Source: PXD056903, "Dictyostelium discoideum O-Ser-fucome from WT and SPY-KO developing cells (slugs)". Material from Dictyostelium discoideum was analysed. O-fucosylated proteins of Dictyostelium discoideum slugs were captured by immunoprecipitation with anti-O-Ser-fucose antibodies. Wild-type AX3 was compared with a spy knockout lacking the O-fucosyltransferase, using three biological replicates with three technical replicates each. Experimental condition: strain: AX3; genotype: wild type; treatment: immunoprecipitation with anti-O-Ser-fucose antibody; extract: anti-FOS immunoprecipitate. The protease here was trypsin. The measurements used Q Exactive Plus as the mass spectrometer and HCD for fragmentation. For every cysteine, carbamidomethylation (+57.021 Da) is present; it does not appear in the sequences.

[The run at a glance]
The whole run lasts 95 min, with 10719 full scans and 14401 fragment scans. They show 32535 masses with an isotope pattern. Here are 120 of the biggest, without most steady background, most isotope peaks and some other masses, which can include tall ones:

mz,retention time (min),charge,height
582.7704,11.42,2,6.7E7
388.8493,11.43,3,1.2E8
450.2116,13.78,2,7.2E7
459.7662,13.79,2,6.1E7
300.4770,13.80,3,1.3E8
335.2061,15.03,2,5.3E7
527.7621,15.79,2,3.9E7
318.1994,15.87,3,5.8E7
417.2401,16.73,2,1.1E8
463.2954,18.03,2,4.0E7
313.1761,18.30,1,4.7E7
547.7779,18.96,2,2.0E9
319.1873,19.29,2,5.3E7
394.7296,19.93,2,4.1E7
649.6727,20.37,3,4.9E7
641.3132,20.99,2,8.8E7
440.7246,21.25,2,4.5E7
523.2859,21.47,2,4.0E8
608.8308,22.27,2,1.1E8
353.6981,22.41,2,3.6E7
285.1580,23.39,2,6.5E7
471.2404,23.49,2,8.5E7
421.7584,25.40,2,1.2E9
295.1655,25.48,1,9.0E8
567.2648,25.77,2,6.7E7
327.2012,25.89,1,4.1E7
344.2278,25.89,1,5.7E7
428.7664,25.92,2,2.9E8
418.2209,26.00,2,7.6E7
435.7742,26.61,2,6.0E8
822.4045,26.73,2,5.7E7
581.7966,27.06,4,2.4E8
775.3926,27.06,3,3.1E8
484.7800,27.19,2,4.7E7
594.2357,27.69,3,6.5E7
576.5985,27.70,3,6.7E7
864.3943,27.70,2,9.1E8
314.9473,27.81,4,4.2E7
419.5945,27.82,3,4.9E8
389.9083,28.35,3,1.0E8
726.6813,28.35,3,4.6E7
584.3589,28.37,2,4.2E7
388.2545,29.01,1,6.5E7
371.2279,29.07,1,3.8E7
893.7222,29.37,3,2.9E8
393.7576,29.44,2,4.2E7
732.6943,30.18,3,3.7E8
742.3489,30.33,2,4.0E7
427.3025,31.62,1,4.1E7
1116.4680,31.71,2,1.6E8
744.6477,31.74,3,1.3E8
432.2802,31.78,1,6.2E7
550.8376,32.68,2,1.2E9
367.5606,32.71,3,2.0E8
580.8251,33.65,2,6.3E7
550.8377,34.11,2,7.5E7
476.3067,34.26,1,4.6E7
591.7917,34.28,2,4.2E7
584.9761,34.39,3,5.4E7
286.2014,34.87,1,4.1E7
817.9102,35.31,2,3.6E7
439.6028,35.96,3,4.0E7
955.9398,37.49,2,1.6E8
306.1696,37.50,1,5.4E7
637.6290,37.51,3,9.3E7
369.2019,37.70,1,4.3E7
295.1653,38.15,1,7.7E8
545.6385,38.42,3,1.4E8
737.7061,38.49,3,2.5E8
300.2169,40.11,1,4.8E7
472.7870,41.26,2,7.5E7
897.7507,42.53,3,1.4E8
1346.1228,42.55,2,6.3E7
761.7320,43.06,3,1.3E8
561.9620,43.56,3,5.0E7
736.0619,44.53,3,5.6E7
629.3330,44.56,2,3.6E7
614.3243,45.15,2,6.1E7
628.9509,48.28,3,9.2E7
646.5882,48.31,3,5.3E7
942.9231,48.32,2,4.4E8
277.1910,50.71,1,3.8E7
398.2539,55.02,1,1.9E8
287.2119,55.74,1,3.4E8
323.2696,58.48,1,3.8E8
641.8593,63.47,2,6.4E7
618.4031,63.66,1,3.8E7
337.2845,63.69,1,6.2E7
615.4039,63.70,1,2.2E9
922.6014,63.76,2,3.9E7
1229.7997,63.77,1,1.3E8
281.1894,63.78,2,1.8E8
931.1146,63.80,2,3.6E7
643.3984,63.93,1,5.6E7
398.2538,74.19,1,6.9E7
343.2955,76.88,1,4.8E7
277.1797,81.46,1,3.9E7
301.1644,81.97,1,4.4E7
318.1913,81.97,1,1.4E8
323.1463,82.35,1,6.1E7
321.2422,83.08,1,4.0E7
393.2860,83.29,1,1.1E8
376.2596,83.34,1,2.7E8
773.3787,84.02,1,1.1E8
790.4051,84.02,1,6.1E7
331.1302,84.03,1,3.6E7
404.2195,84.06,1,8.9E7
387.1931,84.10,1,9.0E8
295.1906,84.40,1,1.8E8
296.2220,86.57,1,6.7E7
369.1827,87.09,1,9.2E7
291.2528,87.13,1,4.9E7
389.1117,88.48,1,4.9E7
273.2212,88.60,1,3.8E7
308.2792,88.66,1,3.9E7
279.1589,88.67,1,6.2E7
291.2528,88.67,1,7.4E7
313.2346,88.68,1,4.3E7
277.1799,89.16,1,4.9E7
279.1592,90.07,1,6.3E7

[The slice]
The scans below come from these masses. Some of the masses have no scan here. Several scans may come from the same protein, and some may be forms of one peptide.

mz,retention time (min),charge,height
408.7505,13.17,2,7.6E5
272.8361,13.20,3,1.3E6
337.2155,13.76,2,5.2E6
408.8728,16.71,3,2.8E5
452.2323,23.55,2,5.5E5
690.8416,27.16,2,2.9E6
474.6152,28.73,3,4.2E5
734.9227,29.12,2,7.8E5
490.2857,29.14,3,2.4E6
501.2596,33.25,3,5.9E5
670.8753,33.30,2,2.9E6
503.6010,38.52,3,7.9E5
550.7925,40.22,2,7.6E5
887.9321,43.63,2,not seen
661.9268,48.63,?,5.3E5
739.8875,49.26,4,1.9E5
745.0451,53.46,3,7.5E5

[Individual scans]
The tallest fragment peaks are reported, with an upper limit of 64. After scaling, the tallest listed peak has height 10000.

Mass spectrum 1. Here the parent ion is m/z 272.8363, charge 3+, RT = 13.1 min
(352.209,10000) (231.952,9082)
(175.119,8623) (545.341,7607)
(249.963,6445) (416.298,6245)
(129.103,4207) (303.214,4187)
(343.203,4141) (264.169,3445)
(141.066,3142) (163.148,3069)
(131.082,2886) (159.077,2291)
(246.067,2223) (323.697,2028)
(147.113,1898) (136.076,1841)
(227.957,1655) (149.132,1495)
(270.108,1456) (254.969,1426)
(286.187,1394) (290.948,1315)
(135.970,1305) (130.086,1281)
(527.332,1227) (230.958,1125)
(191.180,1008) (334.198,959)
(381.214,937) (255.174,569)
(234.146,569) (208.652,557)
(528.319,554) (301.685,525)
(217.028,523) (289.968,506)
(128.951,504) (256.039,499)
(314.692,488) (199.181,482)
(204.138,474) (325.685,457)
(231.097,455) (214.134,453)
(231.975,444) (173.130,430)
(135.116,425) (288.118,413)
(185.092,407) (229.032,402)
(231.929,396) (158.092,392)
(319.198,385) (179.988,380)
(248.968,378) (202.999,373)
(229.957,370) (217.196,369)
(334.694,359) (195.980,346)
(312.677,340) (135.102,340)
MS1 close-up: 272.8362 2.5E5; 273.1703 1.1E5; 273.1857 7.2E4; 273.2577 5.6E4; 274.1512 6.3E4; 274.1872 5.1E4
Rank 1: IGTEIKR
Conf.: 0.99
From: Large ribosomal subunit protein eL29 (rpl29, Q54TW3)
Interpreted peaks: 175.12 y(1) | 303.21 y(2) | 416.30 y(3) | 208.65 y(3)(2+) | 545.34 y(4) | 323.70 y(5)(2+) | 352.21 y(6)(2+) | 158.09 y(1)-17 | 286.19 y(2)-17 | 527.33 y(4)-18 | 528.32 y(4)-17 | 264.17 y(4)-18(2+) | 314.69 y(5)-18(2+) | 343.20 y(6)-18(2+) | 131.08 internal-GT-28 | 141.07 internal-GT-18 | 159.08 internal-GT | 231.10 internal-TE | 270.11 internal-GTE-18 | 288.12 internal-GTE

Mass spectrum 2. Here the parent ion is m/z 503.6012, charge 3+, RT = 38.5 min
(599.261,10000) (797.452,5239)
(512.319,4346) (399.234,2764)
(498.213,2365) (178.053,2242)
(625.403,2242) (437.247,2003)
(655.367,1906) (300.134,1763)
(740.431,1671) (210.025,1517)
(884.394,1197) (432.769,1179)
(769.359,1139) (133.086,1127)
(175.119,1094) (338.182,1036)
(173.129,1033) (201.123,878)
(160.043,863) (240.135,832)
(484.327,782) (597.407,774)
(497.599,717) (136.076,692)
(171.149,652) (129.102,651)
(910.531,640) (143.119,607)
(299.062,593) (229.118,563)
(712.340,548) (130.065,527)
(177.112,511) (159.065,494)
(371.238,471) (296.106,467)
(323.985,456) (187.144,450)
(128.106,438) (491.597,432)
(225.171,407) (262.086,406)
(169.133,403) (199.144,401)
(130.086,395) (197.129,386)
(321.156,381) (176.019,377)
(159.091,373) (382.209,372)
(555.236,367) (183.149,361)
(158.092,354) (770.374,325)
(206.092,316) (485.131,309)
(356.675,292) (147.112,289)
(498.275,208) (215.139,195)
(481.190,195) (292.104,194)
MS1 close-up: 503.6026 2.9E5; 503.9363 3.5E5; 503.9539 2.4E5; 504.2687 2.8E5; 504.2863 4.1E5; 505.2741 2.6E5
Rank 1: RIELLDGITCYR
Conf.: 0.99
From: Large ribosomal subunit protein uL6 (rpl9, Q54XI5)
Interpreted peaks: 175.12 y(1) | 338.18 y(2) | 498.21 y(3) | 599.26 y(4) | 300.13 y(4)(2+) | 712.34 y(5) | 356.68 y(5)(2+) | 884.39 y(7) | 399.23 b(3) | 512.32 b(4) | 625.40 b(5) | 740.43 b(6) | 797.45 b(7) | 910.53 b(8) | 158.09 y(1)-17 | 321.16 y(2)-17 | 481.19 y(3)-17 | 382.21 b(3)-17 | 371.24 a(3) | 484.33 a(4) | 597.41 a(5) | 497.60 prec-18(3+) | 187.14 internal-IT-28 | 197.13 internal-IT-18 | 201.12 internal-LD-28 | 215.14 internal-IT | 229.12 internal-LD | 262.09 internal-TC | 136.08 immonium Y

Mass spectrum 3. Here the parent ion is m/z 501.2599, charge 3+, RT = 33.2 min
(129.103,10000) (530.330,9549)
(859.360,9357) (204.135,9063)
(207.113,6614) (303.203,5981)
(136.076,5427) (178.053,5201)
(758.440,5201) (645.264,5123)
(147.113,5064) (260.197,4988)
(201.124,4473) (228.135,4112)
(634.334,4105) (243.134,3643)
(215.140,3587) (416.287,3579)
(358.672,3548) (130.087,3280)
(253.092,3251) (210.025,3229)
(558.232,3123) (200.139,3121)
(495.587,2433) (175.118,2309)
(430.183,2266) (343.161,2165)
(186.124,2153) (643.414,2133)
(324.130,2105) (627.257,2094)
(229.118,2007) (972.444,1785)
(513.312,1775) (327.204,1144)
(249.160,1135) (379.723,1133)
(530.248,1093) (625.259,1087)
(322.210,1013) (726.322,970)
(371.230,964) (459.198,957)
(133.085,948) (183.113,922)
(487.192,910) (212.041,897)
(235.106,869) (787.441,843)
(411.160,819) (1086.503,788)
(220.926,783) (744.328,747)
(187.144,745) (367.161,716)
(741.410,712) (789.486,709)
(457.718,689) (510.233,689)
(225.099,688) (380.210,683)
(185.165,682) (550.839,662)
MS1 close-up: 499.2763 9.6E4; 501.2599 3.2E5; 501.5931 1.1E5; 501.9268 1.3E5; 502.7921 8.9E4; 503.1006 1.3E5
Rank 1: SFDHASVDINLVGK
Conf.: 0.99
From: Large ribosomal subunit protein uL6 (rpl9, Q54XI5)
Interpreted peaks: 147.11 y(1) | 204.14 y(2) | 303.20 y(3) | 416.29 y(4) | 530.33 y(5) | 643.41 y(6) | 322.21 y(6)(2+) | 758.44 y(7) | 379.72 y(7)(2+) | 634.33 y(12)(2+) | 235.11 b(2) | 487.19 b(4) | 558.23 b(5) | 645.26 b(6) | 744.33 b(7) | 859.36 b(8) | 430.18 b(8)(2+) | 972.44 b(9) | 129.10 y(1)-18 | 130.09 y(1)-17 | 186.12 y(2)-18 | 741.41 y(7)-17 | 627.26 b(6)-18 | 726.32 b(7)-18 | 207.11 a(2) | 459.20 a(4) | 495.59 prec-17(3+) | 200.14 internal-IN-28 | 201.12 internal-DI-28 | 225.10 internal-DH-28 | 228.14 internal-IN | 229.12 internal-DI | 253.09 internal-DH | 324.13 internal-DHA | 327.20 internal-NLV | 343.16 internal-DIN | 411.16 internal-DHAS

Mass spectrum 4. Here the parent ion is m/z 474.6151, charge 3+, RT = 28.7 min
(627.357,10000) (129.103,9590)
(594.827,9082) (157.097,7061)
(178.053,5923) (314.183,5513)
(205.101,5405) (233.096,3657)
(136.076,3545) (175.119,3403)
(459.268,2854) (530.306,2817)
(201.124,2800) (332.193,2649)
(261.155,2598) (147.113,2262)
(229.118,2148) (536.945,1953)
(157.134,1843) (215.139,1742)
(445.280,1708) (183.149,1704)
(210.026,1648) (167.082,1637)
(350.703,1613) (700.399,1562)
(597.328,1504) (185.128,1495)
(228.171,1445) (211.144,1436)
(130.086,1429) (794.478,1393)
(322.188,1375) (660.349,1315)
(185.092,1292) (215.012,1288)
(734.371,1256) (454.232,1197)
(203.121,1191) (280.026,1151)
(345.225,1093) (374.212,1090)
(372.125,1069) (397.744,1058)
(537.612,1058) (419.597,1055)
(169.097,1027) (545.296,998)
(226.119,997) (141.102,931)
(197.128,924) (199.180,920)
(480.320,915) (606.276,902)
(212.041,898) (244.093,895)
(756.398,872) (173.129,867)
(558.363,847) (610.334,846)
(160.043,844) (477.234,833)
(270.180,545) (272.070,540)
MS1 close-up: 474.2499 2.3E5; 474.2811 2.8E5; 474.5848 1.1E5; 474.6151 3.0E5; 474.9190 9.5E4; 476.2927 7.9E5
Rank 1: VKLPINEPANGIR at M+1
Conf.: 0.99
From: 4-hydroxyphenylpyruvate dioxygenase (hpd, Q76NV5)
Interpreted peaks: 175.12 y(1) | 345.23 y(3) | 459.27 y(4) | 530.31 y(5) | 627.36 y(6) | 314.18 y(6)(2+) | 756.40 y(7) | 228.17 b(2) | 794.48 b(7) | 397.74 b(7)(2+) | 610.33 y(6)-17 | 211.14 b(2)-17 | 454.23 internal-PINE

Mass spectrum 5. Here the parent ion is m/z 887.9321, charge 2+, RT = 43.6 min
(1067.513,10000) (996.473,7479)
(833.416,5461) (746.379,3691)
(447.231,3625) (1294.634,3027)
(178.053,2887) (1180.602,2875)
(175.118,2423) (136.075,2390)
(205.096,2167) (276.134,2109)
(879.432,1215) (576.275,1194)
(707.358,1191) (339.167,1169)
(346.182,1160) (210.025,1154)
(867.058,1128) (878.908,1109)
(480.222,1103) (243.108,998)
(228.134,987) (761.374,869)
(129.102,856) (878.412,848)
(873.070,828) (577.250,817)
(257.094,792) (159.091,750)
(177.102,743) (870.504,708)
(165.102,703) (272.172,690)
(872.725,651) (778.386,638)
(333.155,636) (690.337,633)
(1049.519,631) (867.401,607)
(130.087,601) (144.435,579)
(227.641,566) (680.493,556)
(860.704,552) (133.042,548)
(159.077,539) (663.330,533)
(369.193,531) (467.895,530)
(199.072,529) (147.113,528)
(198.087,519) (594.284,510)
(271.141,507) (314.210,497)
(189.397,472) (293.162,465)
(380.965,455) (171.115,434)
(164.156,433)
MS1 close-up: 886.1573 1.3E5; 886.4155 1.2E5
Rank 1: FGFQNLAYSGLETGNR at M+1
Conf.: 0.99
From: 4-hydroxyphenylpyruvate dioxygenase (hpd, Q76NV5)
Interpreted peaks: 175.12 y(1) | 346.18 y(3) | 447.23 y(4) | 576.28 y(5) | 746.38 y(7) | 833.42 y(8) | 996.47 y(9) | 1067.51 y(10) | 1180.60 y(11) | 1294.63 y(12) | 205.10 b(2) | 480.22 b(4) | 707.36 b(6) | 778.39 b(7) | 1049.52 y(10)-18 | 577.25 b(5)-17 | 690.34 b(6)-17 | 761.37 b(7)-17 | 177.10 a(2) | 878.41 prec-18(2+) | 878.91 prec-17(2+) | 159.08 internal-TG | 171.12 internal-GL | 228.13 internal-NL | 243.11 internal-QN | 276.13 internal-FQ | 333.16 internal-GFQ | 136.08 immonium Y

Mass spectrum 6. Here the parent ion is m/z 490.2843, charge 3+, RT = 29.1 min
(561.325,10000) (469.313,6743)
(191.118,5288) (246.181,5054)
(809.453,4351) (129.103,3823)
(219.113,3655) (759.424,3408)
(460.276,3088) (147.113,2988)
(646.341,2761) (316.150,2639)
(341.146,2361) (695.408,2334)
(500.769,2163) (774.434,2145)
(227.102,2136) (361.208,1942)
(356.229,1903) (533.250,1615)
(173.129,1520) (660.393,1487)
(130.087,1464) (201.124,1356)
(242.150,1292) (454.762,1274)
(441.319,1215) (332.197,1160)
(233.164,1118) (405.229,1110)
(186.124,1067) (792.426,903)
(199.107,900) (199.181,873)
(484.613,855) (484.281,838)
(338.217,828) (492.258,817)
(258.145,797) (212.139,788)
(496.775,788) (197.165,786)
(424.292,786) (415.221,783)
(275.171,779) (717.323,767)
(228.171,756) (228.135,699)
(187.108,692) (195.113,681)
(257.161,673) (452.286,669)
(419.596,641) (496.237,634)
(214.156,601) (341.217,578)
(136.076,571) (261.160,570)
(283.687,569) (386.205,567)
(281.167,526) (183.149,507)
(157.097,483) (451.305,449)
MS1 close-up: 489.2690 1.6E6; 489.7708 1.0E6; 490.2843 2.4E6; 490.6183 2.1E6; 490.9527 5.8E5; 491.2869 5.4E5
Rank 1: KVQIPENVTVDVK
Conf.: 0.99
From: Large ribosomal subunit protein uL6 (rpl9, Q54XI5)
Interpreted peaks: 147.11 y(1) | 246.18 y(2) | 361.21 y(3) | 460.28 y(4) | 561.33 y(5) | 281.17 y(5)(2+) | 660.39 y(6) | 774.43 y(7) | 500.77 y(9)(2+) | 228.17 b(2) | 356.23 b(3) | 469.31 b(4) | 283.69 b(5)(2+) | 695.41 b(6) | 809.45 b(7) | 405.23 b(7)(2+) | 454.76 b(8)(2+) | 129.10 y(1)-18 | 130.09 y(1)-17 | 492.26 y(9)-17(2+) | 338.22 b(3)-18 | 451.31 b(4)-18 | 452.29 b(4)-17 | 275.17 b(5)-17(2+) | 792.43 b(7)-17 | 496.78 b(9)-17(2+) | 441.32 a(4) | 484.28 prec-18(3+) | 484.61 prec-17(3+) | 173.13 internal-VT-28 | 199.11 internal-PE-28 | 201.12 internal-VT | 214.16 internal-QI-28 | 227.10 internal-PE | 228.14 internal-VQ | 242.15 internal-QI | 316.15 internal-TVD | 341.15 internal-PEN | 341.22 internal-VQI | 415.22 internal-VTVD

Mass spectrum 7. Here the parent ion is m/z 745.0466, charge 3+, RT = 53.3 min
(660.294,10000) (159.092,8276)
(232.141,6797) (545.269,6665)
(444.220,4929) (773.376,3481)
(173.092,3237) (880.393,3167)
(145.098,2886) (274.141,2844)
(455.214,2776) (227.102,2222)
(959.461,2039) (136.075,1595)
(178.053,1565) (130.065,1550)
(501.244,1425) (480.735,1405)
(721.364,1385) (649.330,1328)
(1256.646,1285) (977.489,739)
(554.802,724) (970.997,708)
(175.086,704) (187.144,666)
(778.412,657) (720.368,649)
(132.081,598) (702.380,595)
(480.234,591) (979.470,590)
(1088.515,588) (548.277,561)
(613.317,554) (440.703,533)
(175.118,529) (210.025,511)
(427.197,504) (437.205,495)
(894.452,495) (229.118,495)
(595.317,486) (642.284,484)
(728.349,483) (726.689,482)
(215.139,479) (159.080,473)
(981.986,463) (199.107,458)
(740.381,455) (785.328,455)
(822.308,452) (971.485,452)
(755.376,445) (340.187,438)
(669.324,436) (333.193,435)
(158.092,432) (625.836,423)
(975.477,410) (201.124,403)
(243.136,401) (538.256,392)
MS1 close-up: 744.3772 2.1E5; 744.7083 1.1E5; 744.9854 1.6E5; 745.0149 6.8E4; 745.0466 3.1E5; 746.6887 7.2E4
Rank 1: no reliable match

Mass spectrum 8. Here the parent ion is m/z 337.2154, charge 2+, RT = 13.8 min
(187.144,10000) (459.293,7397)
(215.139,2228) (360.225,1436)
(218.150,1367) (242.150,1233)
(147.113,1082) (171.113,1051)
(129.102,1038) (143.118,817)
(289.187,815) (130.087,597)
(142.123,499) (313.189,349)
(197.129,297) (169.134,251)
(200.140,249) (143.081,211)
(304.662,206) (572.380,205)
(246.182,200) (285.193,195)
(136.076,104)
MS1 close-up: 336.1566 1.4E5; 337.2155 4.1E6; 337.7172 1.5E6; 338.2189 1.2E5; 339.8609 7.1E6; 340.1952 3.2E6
Rank 1: TIVAAAK
Conf.: 0.99
From: Large ribosomal subunit protein eL29 (rpl29, Q54TW3)
Interpreted peaks: 147.11 y(1) | 218.15 y(2) | 289.19 y(3) | 360.23 y(4) | 459.29 y(5) | 572.38 y(6) | 215.14 b(2) | 129.10 y(1)-18 | 130.09 y(1)-17 | 200.14 y(2)-18 | 197.13 b(2)-18 | 187.14 a(2) | 143.08 internal-AA | 143.12 internal-VA-28 | 171.11 internal-VA | 242.15 internal-VAA | 313.19 internal-VAAA

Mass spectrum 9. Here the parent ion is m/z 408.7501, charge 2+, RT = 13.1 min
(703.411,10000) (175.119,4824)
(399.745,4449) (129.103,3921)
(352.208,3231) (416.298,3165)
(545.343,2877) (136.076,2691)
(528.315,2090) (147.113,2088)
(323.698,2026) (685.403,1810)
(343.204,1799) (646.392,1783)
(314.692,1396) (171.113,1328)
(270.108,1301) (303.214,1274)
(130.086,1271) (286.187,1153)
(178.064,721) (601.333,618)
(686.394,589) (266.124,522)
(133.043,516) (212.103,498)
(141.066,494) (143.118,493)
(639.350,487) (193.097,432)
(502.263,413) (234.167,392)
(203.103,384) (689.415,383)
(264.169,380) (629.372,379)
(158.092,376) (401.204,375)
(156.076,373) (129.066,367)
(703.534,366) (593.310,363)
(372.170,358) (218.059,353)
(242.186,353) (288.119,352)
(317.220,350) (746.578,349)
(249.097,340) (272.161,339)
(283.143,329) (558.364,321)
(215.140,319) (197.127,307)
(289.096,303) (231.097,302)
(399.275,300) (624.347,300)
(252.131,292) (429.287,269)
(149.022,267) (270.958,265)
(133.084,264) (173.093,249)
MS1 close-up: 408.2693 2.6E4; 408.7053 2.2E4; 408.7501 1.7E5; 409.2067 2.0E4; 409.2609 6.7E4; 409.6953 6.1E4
The same neutral mass as scan 1, in a different charge state and at about the same time. Recurring here: that scan's y(1), y(2), y(3), y(4), y(5)(2+) and y(6)(2+).
Rank 1: IGTEIKR
Conf.: 0.99
From: Large ribosomal subunit protein eL29 (rpl29, Q54TW3)
Interpreted peaks: 175.12 y(1) | 303.21 y(2) | 416.30 y(3) | 545.34 y(4) | 646.39 y(5) | 323.70 y(5)(2+) | 703.41 y(6) | 352.21 y(6)(2+) | 171.11 b(2) | 272.16 b(3) | 401.20 b(4) | 158.09 y(1)-17 | 286.19 y(2)-17 | 399.28 y(3)-17 | 528.32 y(4)-17 | 264.17 y(4)-18(2+) | 314.69 y(5)-18(2+) | 685.40 y(6)-18 | 343.20 y(6)-18(2+) | 143.12 a(2) | 399.75 prec-18(2+) | 203.10 internal-TE-28 | 231.10 internal-TE | 242.19 internal-IK | 270.11 internal-GTE-18 | 288.12 internal-GTE

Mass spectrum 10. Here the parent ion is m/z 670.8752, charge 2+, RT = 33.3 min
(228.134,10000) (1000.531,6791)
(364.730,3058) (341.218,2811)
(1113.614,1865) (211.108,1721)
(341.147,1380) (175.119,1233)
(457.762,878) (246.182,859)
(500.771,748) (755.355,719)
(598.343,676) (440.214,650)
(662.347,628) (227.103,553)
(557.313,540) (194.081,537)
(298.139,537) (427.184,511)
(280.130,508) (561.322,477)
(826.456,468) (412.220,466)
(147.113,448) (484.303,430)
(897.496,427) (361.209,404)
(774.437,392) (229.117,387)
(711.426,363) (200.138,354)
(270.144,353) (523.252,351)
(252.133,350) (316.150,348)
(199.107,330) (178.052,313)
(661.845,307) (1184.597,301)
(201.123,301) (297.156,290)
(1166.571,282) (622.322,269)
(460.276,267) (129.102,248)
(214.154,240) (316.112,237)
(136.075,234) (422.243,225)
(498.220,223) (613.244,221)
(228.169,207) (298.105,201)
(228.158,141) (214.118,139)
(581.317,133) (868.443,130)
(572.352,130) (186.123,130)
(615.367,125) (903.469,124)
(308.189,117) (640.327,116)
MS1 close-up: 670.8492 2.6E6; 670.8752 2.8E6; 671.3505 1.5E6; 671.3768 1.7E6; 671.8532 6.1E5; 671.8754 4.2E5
Relative to scan 6, this peptide measures about 128.10 Da lighter. Shared peaks include that scan's y(1), y(2), y(3), y(4), y(5), y(7) and y(9)(2+). Moved by the same mass: scan 6's b(3) to 228.13 (b(2) here), b(4) to 341.22 (b(3) here).
Rank 1: VQIPENVTVDVK
Conf.: 0.99
From: Large ribosomal subunit protein uL6 (rpl9, Q54XI5)
Interpreted peaks: 147.11 y(1) | 246.18 y(2) | 361.21 y(3) | 460.28 y(4) | 561.32 y(5) | 774.44 y(7) | 903.47 y(8) | 1000.53 y(9) | 500.77 y(9)(2+) | 1113.61 y(10) | 557.31 y(10)(2+) | 228.13 b(2) | 341.22 b(3) | 129.10 y(1)-18 | 228.17 y(2)-18 | 211.11 b(2)-17 | 200.14 a(2) | 186.12 internal-NV-28 | 199.11 internal-PE-28 | 201.12 internal-VT | 214.12 internal-NV | 227.10 internal-PE | 298.14 internal-TVD-18 | 316.15 internal-TVD | 341.15 internal-PEN | 440.21 internal-PENV | 640.33 internal-PENVTV

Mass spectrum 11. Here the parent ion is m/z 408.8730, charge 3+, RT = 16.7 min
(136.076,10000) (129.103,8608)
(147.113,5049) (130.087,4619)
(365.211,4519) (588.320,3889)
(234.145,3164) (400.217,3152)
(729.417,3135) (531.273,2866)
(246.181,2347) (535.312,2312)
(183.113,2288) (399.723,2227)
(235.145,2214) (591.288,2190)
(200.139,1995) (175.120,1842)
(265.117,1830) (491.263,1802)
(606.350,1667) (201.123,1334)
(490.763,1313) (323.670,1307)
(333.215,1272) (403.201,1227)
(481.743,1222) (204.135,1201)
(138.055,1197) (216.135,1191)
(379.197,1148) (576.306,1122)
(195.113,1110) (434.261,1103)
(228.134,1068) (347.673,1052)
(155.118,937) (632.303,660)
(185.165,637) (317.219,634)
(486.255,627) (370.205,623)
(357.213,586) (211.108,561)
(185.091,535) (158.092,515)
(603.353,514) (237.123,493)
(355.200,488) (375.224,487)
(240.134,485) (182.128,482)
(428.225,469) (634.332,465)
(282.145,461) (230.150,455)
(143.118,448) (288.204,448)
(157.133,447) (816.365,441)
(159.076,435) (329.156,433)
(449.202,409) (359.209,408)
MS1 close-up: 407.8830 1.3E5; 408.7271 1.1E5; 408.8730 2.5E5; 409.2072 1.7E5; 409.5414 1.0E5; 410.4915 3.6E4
Rank 1: YVRGDMQEVK
Conf.: 0.99
From: Large ribosomal subunit protein eL29 (rpl29, Q54TW3)
Interpreted peaks: 147.11 y(1) | 246.18 y(2) | 375.22 y(3) | 634.33 y(5) | 481.74 y(8)(2+) | 531.27 y(9)(2+) | 591.29 b(5) | 129.10 y(1)-18 | 130.09 y(1)-17 | 357.21 y(3)-18 | 486.26 y(4)-17 | 235.15 a(2) | 403.20 prec-17(3+) | 329.16 internal-RGD | 428.23 internal-VRGD | 136.08 immonium Y

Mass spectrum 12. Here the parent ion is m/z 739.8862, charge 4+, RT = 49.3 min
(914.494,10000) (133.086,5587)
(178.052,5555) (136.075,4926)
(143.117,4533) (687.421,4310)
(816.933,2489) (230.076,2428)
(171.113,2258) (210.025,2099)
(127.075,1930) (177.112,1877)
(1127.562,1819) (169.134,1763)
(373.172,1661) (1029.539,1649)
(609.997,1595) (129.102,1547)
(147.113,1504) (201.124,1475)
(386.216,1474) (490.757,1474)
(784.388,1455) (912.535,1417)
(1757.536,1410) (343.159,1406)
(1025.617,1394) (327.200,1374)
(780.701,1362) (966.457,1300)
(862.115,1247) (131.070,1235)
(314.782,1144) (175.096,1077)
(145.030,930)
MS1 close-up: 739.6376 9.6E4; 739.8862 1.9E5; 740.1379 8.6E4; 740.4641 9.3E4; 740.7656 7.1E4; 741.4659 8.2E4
Rank 1: VASDPLSNITEPVGLNLIDHVVSNHADK at M+2
Conf.: 0.60
From: 4-hydroxyphenylpyruvate dioxygenase (hpd, Q76NV5), if the peptide is right
Interpreted peaks: 147.11 y(1) | 914.49 y(17)(2+) | 610.00 y(17)(3+) | 1029.54 y(19)(2+) | 171.11 b(2) | 373.17 b(4) | 784.39 b(8) | 1127.56 b(11) | 129.10 y(1)-18 | 143.12 a(2)

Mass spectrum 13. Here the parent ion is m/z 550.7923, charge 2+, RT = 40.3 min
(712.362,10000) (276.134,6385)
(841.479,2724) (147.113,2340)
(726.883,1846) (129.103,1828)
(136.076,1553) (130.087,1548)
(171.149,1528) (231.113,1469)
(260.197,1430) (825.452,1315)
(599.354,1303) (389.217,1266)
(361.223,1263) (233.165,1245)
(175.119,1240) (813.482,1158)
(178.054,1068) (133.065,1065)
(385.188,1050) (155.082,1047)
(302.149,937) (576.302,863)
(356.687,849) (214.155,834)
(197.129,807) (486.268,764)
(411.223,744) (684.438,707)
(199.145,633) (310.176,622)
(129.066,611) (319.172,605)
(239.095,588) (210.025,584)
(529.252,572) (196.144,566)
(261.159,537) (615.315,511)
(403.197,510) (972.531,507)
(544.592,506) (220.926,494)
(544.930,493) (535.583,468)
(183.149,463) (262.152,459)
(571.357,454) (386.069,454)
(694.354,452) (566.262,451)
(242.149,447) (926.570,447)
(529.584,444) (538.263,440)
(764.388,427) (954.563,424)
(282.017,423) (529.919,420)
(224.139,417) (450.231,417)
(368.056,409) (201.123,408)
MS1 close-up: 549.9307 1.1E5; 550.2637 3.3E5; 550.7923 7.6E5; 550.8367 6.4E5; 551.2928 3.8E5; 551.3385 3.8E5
Rank 1: GAFLPGFTYK
Conf.: 0.99
From: 4-hydroxyphenylpyruvate dioxygenase (hpd, Q76NV5)
Interpreted peaks: 147.11 y(1) | 310.18 y(2) | 411.22 y(3) | 615.32 y(5) | 712.36 y(6) | 356.69 y(6)(2+) | 825.45 y(7) | 972.53 y(8) | 129.07 b(2) | 276.13 b(3) | 389.22 b(4) | 486.27 b(5) | 129.10 y(1)-18 | 130.09 y(1)-17 | 694.35 y(6)-18 | 361.22 a(4) | 155.08 internal-PG | 233.17 internal-FL-28 | 261.16 internal-FL | 302.15 internal-PGF | 403.20 internal-PGFT | 566.26 internal-PGFTY | 136.08 immonium Y

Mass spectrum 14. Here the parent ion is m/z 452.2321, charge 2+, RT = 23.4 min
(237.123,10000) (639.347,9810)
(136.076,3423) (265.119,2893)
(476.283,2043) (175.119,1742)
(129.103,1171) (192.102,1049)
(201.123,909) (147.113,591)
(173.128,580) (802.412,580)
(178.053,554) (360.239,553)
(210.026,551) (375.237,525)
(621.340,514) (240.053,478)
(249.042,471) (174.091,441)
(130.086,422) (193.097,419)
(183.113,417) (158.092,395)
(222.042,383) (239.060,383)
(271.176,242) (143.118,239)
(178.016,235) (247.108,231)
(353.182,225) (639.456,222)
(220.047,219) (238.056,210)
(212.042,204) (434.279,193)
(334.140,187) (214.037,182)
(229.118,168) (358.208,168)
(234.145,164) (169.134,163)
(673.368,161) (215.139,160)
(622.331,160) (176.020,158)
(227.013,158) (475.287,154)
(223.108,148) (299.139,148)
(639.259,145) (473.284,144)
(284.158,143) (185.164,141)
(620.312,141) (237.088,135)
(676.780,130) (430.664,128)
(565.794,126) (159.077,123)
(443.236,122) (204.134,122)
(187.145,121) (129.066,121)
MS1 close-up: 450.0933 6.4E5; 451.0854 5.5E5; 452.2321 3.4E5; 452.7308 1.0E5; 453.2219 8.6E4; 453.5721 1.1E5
Rank 1: TYYTSLR
Conf.: 0.99
From: 4-hydroxyphenylpyruvate dioxygenase (hpd, Q76NV5)
Interpreted peaks: 175.12 y(1) | 375.24 y(3) | 476.28 y(4) | 639.35 y(5) | 802.41 y(6) | 265.12 b(2) | 158.09 y(1)-17 | 271.18 y(2)-17 | 358.21 y(3)-17 | 621.34 y(5)-18 | 247.11 b(2)-18 | 237.12 a(2) | 173.13 internal-SL-28 | 183.11 internal-SL-18 | 201.12 internal-SL | 136.08 immonium Y

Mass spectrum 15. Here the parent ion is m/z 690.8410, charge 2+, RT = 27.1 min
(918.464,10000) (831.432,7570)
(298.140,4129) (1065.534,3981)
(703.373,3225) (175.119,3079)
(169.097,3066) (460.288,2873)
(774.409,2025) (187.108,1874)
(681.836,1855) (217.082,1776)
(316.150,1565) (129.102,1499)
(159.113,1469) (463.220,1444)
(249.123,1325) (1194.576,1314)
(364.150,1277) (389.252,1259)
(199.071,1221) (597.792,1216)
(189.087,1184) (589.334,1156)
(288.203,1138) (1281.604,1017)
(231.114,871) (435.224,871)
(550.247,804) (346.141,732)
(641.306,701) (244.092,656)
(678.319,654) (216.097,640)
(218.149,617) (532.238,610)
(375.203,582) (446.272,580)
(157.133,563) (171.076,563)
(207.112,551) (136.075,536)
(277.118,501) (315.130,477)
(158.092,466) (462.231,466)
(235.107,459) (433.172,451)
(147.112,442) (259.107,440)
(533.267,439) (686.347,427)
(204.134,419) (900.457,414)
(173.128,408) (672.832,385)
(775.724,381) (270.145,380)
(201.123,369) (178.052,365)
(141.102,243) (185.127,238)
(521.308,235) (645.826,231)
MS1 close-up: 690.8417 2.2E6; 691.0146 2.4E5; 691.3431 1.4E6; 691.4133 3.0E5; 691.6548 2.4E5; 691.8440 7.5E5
Rank 1: VSEFSGANEATLR
Conf.: 0.99
From: Thioredoxin-3 (trxC, P29447)
Interpreted peaks: 175.12 y(1) | 288.20 y(2) | 389.25 y(3) | 460.29 y(4) | 589.33 y(5) | 703.37 y(6) | 774.41 y(7) | 831.43 y(8) | 918.46 y(9) | 1065.53 y(10) | 533.27 y(10)(2+) | 1194.58 y(11) | 597.79 y(11)(2+) | 1281.60 y(12) | 641.31 y(12)(2+) | 187.11 b(2) | 316.15 b(3) | 463.22 b(4) | 550.25 b(5) | 158.09 y(1)-17 | 686.35 y(6)-17 | 900.46 y(9)-18 | 169.10 b(2)-18 | 298.14 b(3)-18 | 532.24 b(5)-18 | 159.11 a(2) | 435.22 a(4) | 681.84 prec-18(2+) | 189.09 internal-SE-28 | 199.07 internal-SE-18 | 207.11 internal-FS-28 | 216.10 internal-SGA | 217.08 internal-SE | 235.11 internal-FS | 244.09 internal-NE | 249.12 internal-EF-28 | 259.11 internal-EF-18 | 277.12 internal-EF | 315.13 internal-ANE | 346.14 internal-SEF-18 | 364.15 internal-SEF

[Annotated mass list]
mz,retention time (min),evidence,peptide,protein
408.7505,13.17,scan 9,IGTEIKR,rpl29
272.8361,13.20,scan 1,IGTEIKR,rpl29
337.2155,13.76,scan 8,TIVAAAK,rpl29
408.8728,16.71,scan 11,YVRGDMQEVK,rpl29
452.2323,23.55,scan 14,TYYTSLR,hpd
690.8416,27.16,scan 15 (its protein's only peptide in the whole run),VSEFSGANEATLR,trxC (rests on one peptide)
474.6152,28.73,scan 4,VKLPINEPANGIR at M+1,hpd
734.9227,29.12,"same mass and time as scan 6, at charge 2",KVQIPENVTVDVK,rpl9
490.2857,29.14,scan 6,KVQIPENVTVDVK,rpl9
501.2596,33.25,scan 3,SFDHASVDINLVGK,rpl9
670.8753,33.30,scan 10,VQIPENVTVDVK,rpl9
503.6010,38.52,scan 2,RIELLDGITCYR,rpl9
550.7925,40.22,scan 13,GAFLPGFTYK,hpd
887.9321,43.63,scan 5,FGFQNLAYSGLETGNR at M+1,hpd
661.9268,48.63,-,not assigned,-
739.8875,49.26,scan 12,VASDPLSNITEPVGLNLIDHVVSNHADK at M+2 (uncertain),"hpd, if the peptide is right"
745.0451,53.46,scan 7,not assigned,-

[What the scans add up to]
- Scans 1, 8, 9 and 11: 3 peptides of Large ribosomal subunit protein eL29 (rpl29, Q54TW3). These scans cover residues 48-64 and 75-81 of its 93 residues.
- Scans 2, 3, 6 and 10: 4 peptides of Large ribosomal subunit protein uL6 (rpl9, Q54XI5). These scans cover residues 9-21, 37-50 and 123-134 of its 188 residues.
- Scans 4, 5, 13 and 14: 4 peptides of 4-hydroxyphenylpyruvate dioxygenase (hpd, Q76NV5). These scans cover residues 25-40, 140-149, 222-234 and 280-286 of its 367 residues. Scan 12 may belong here too.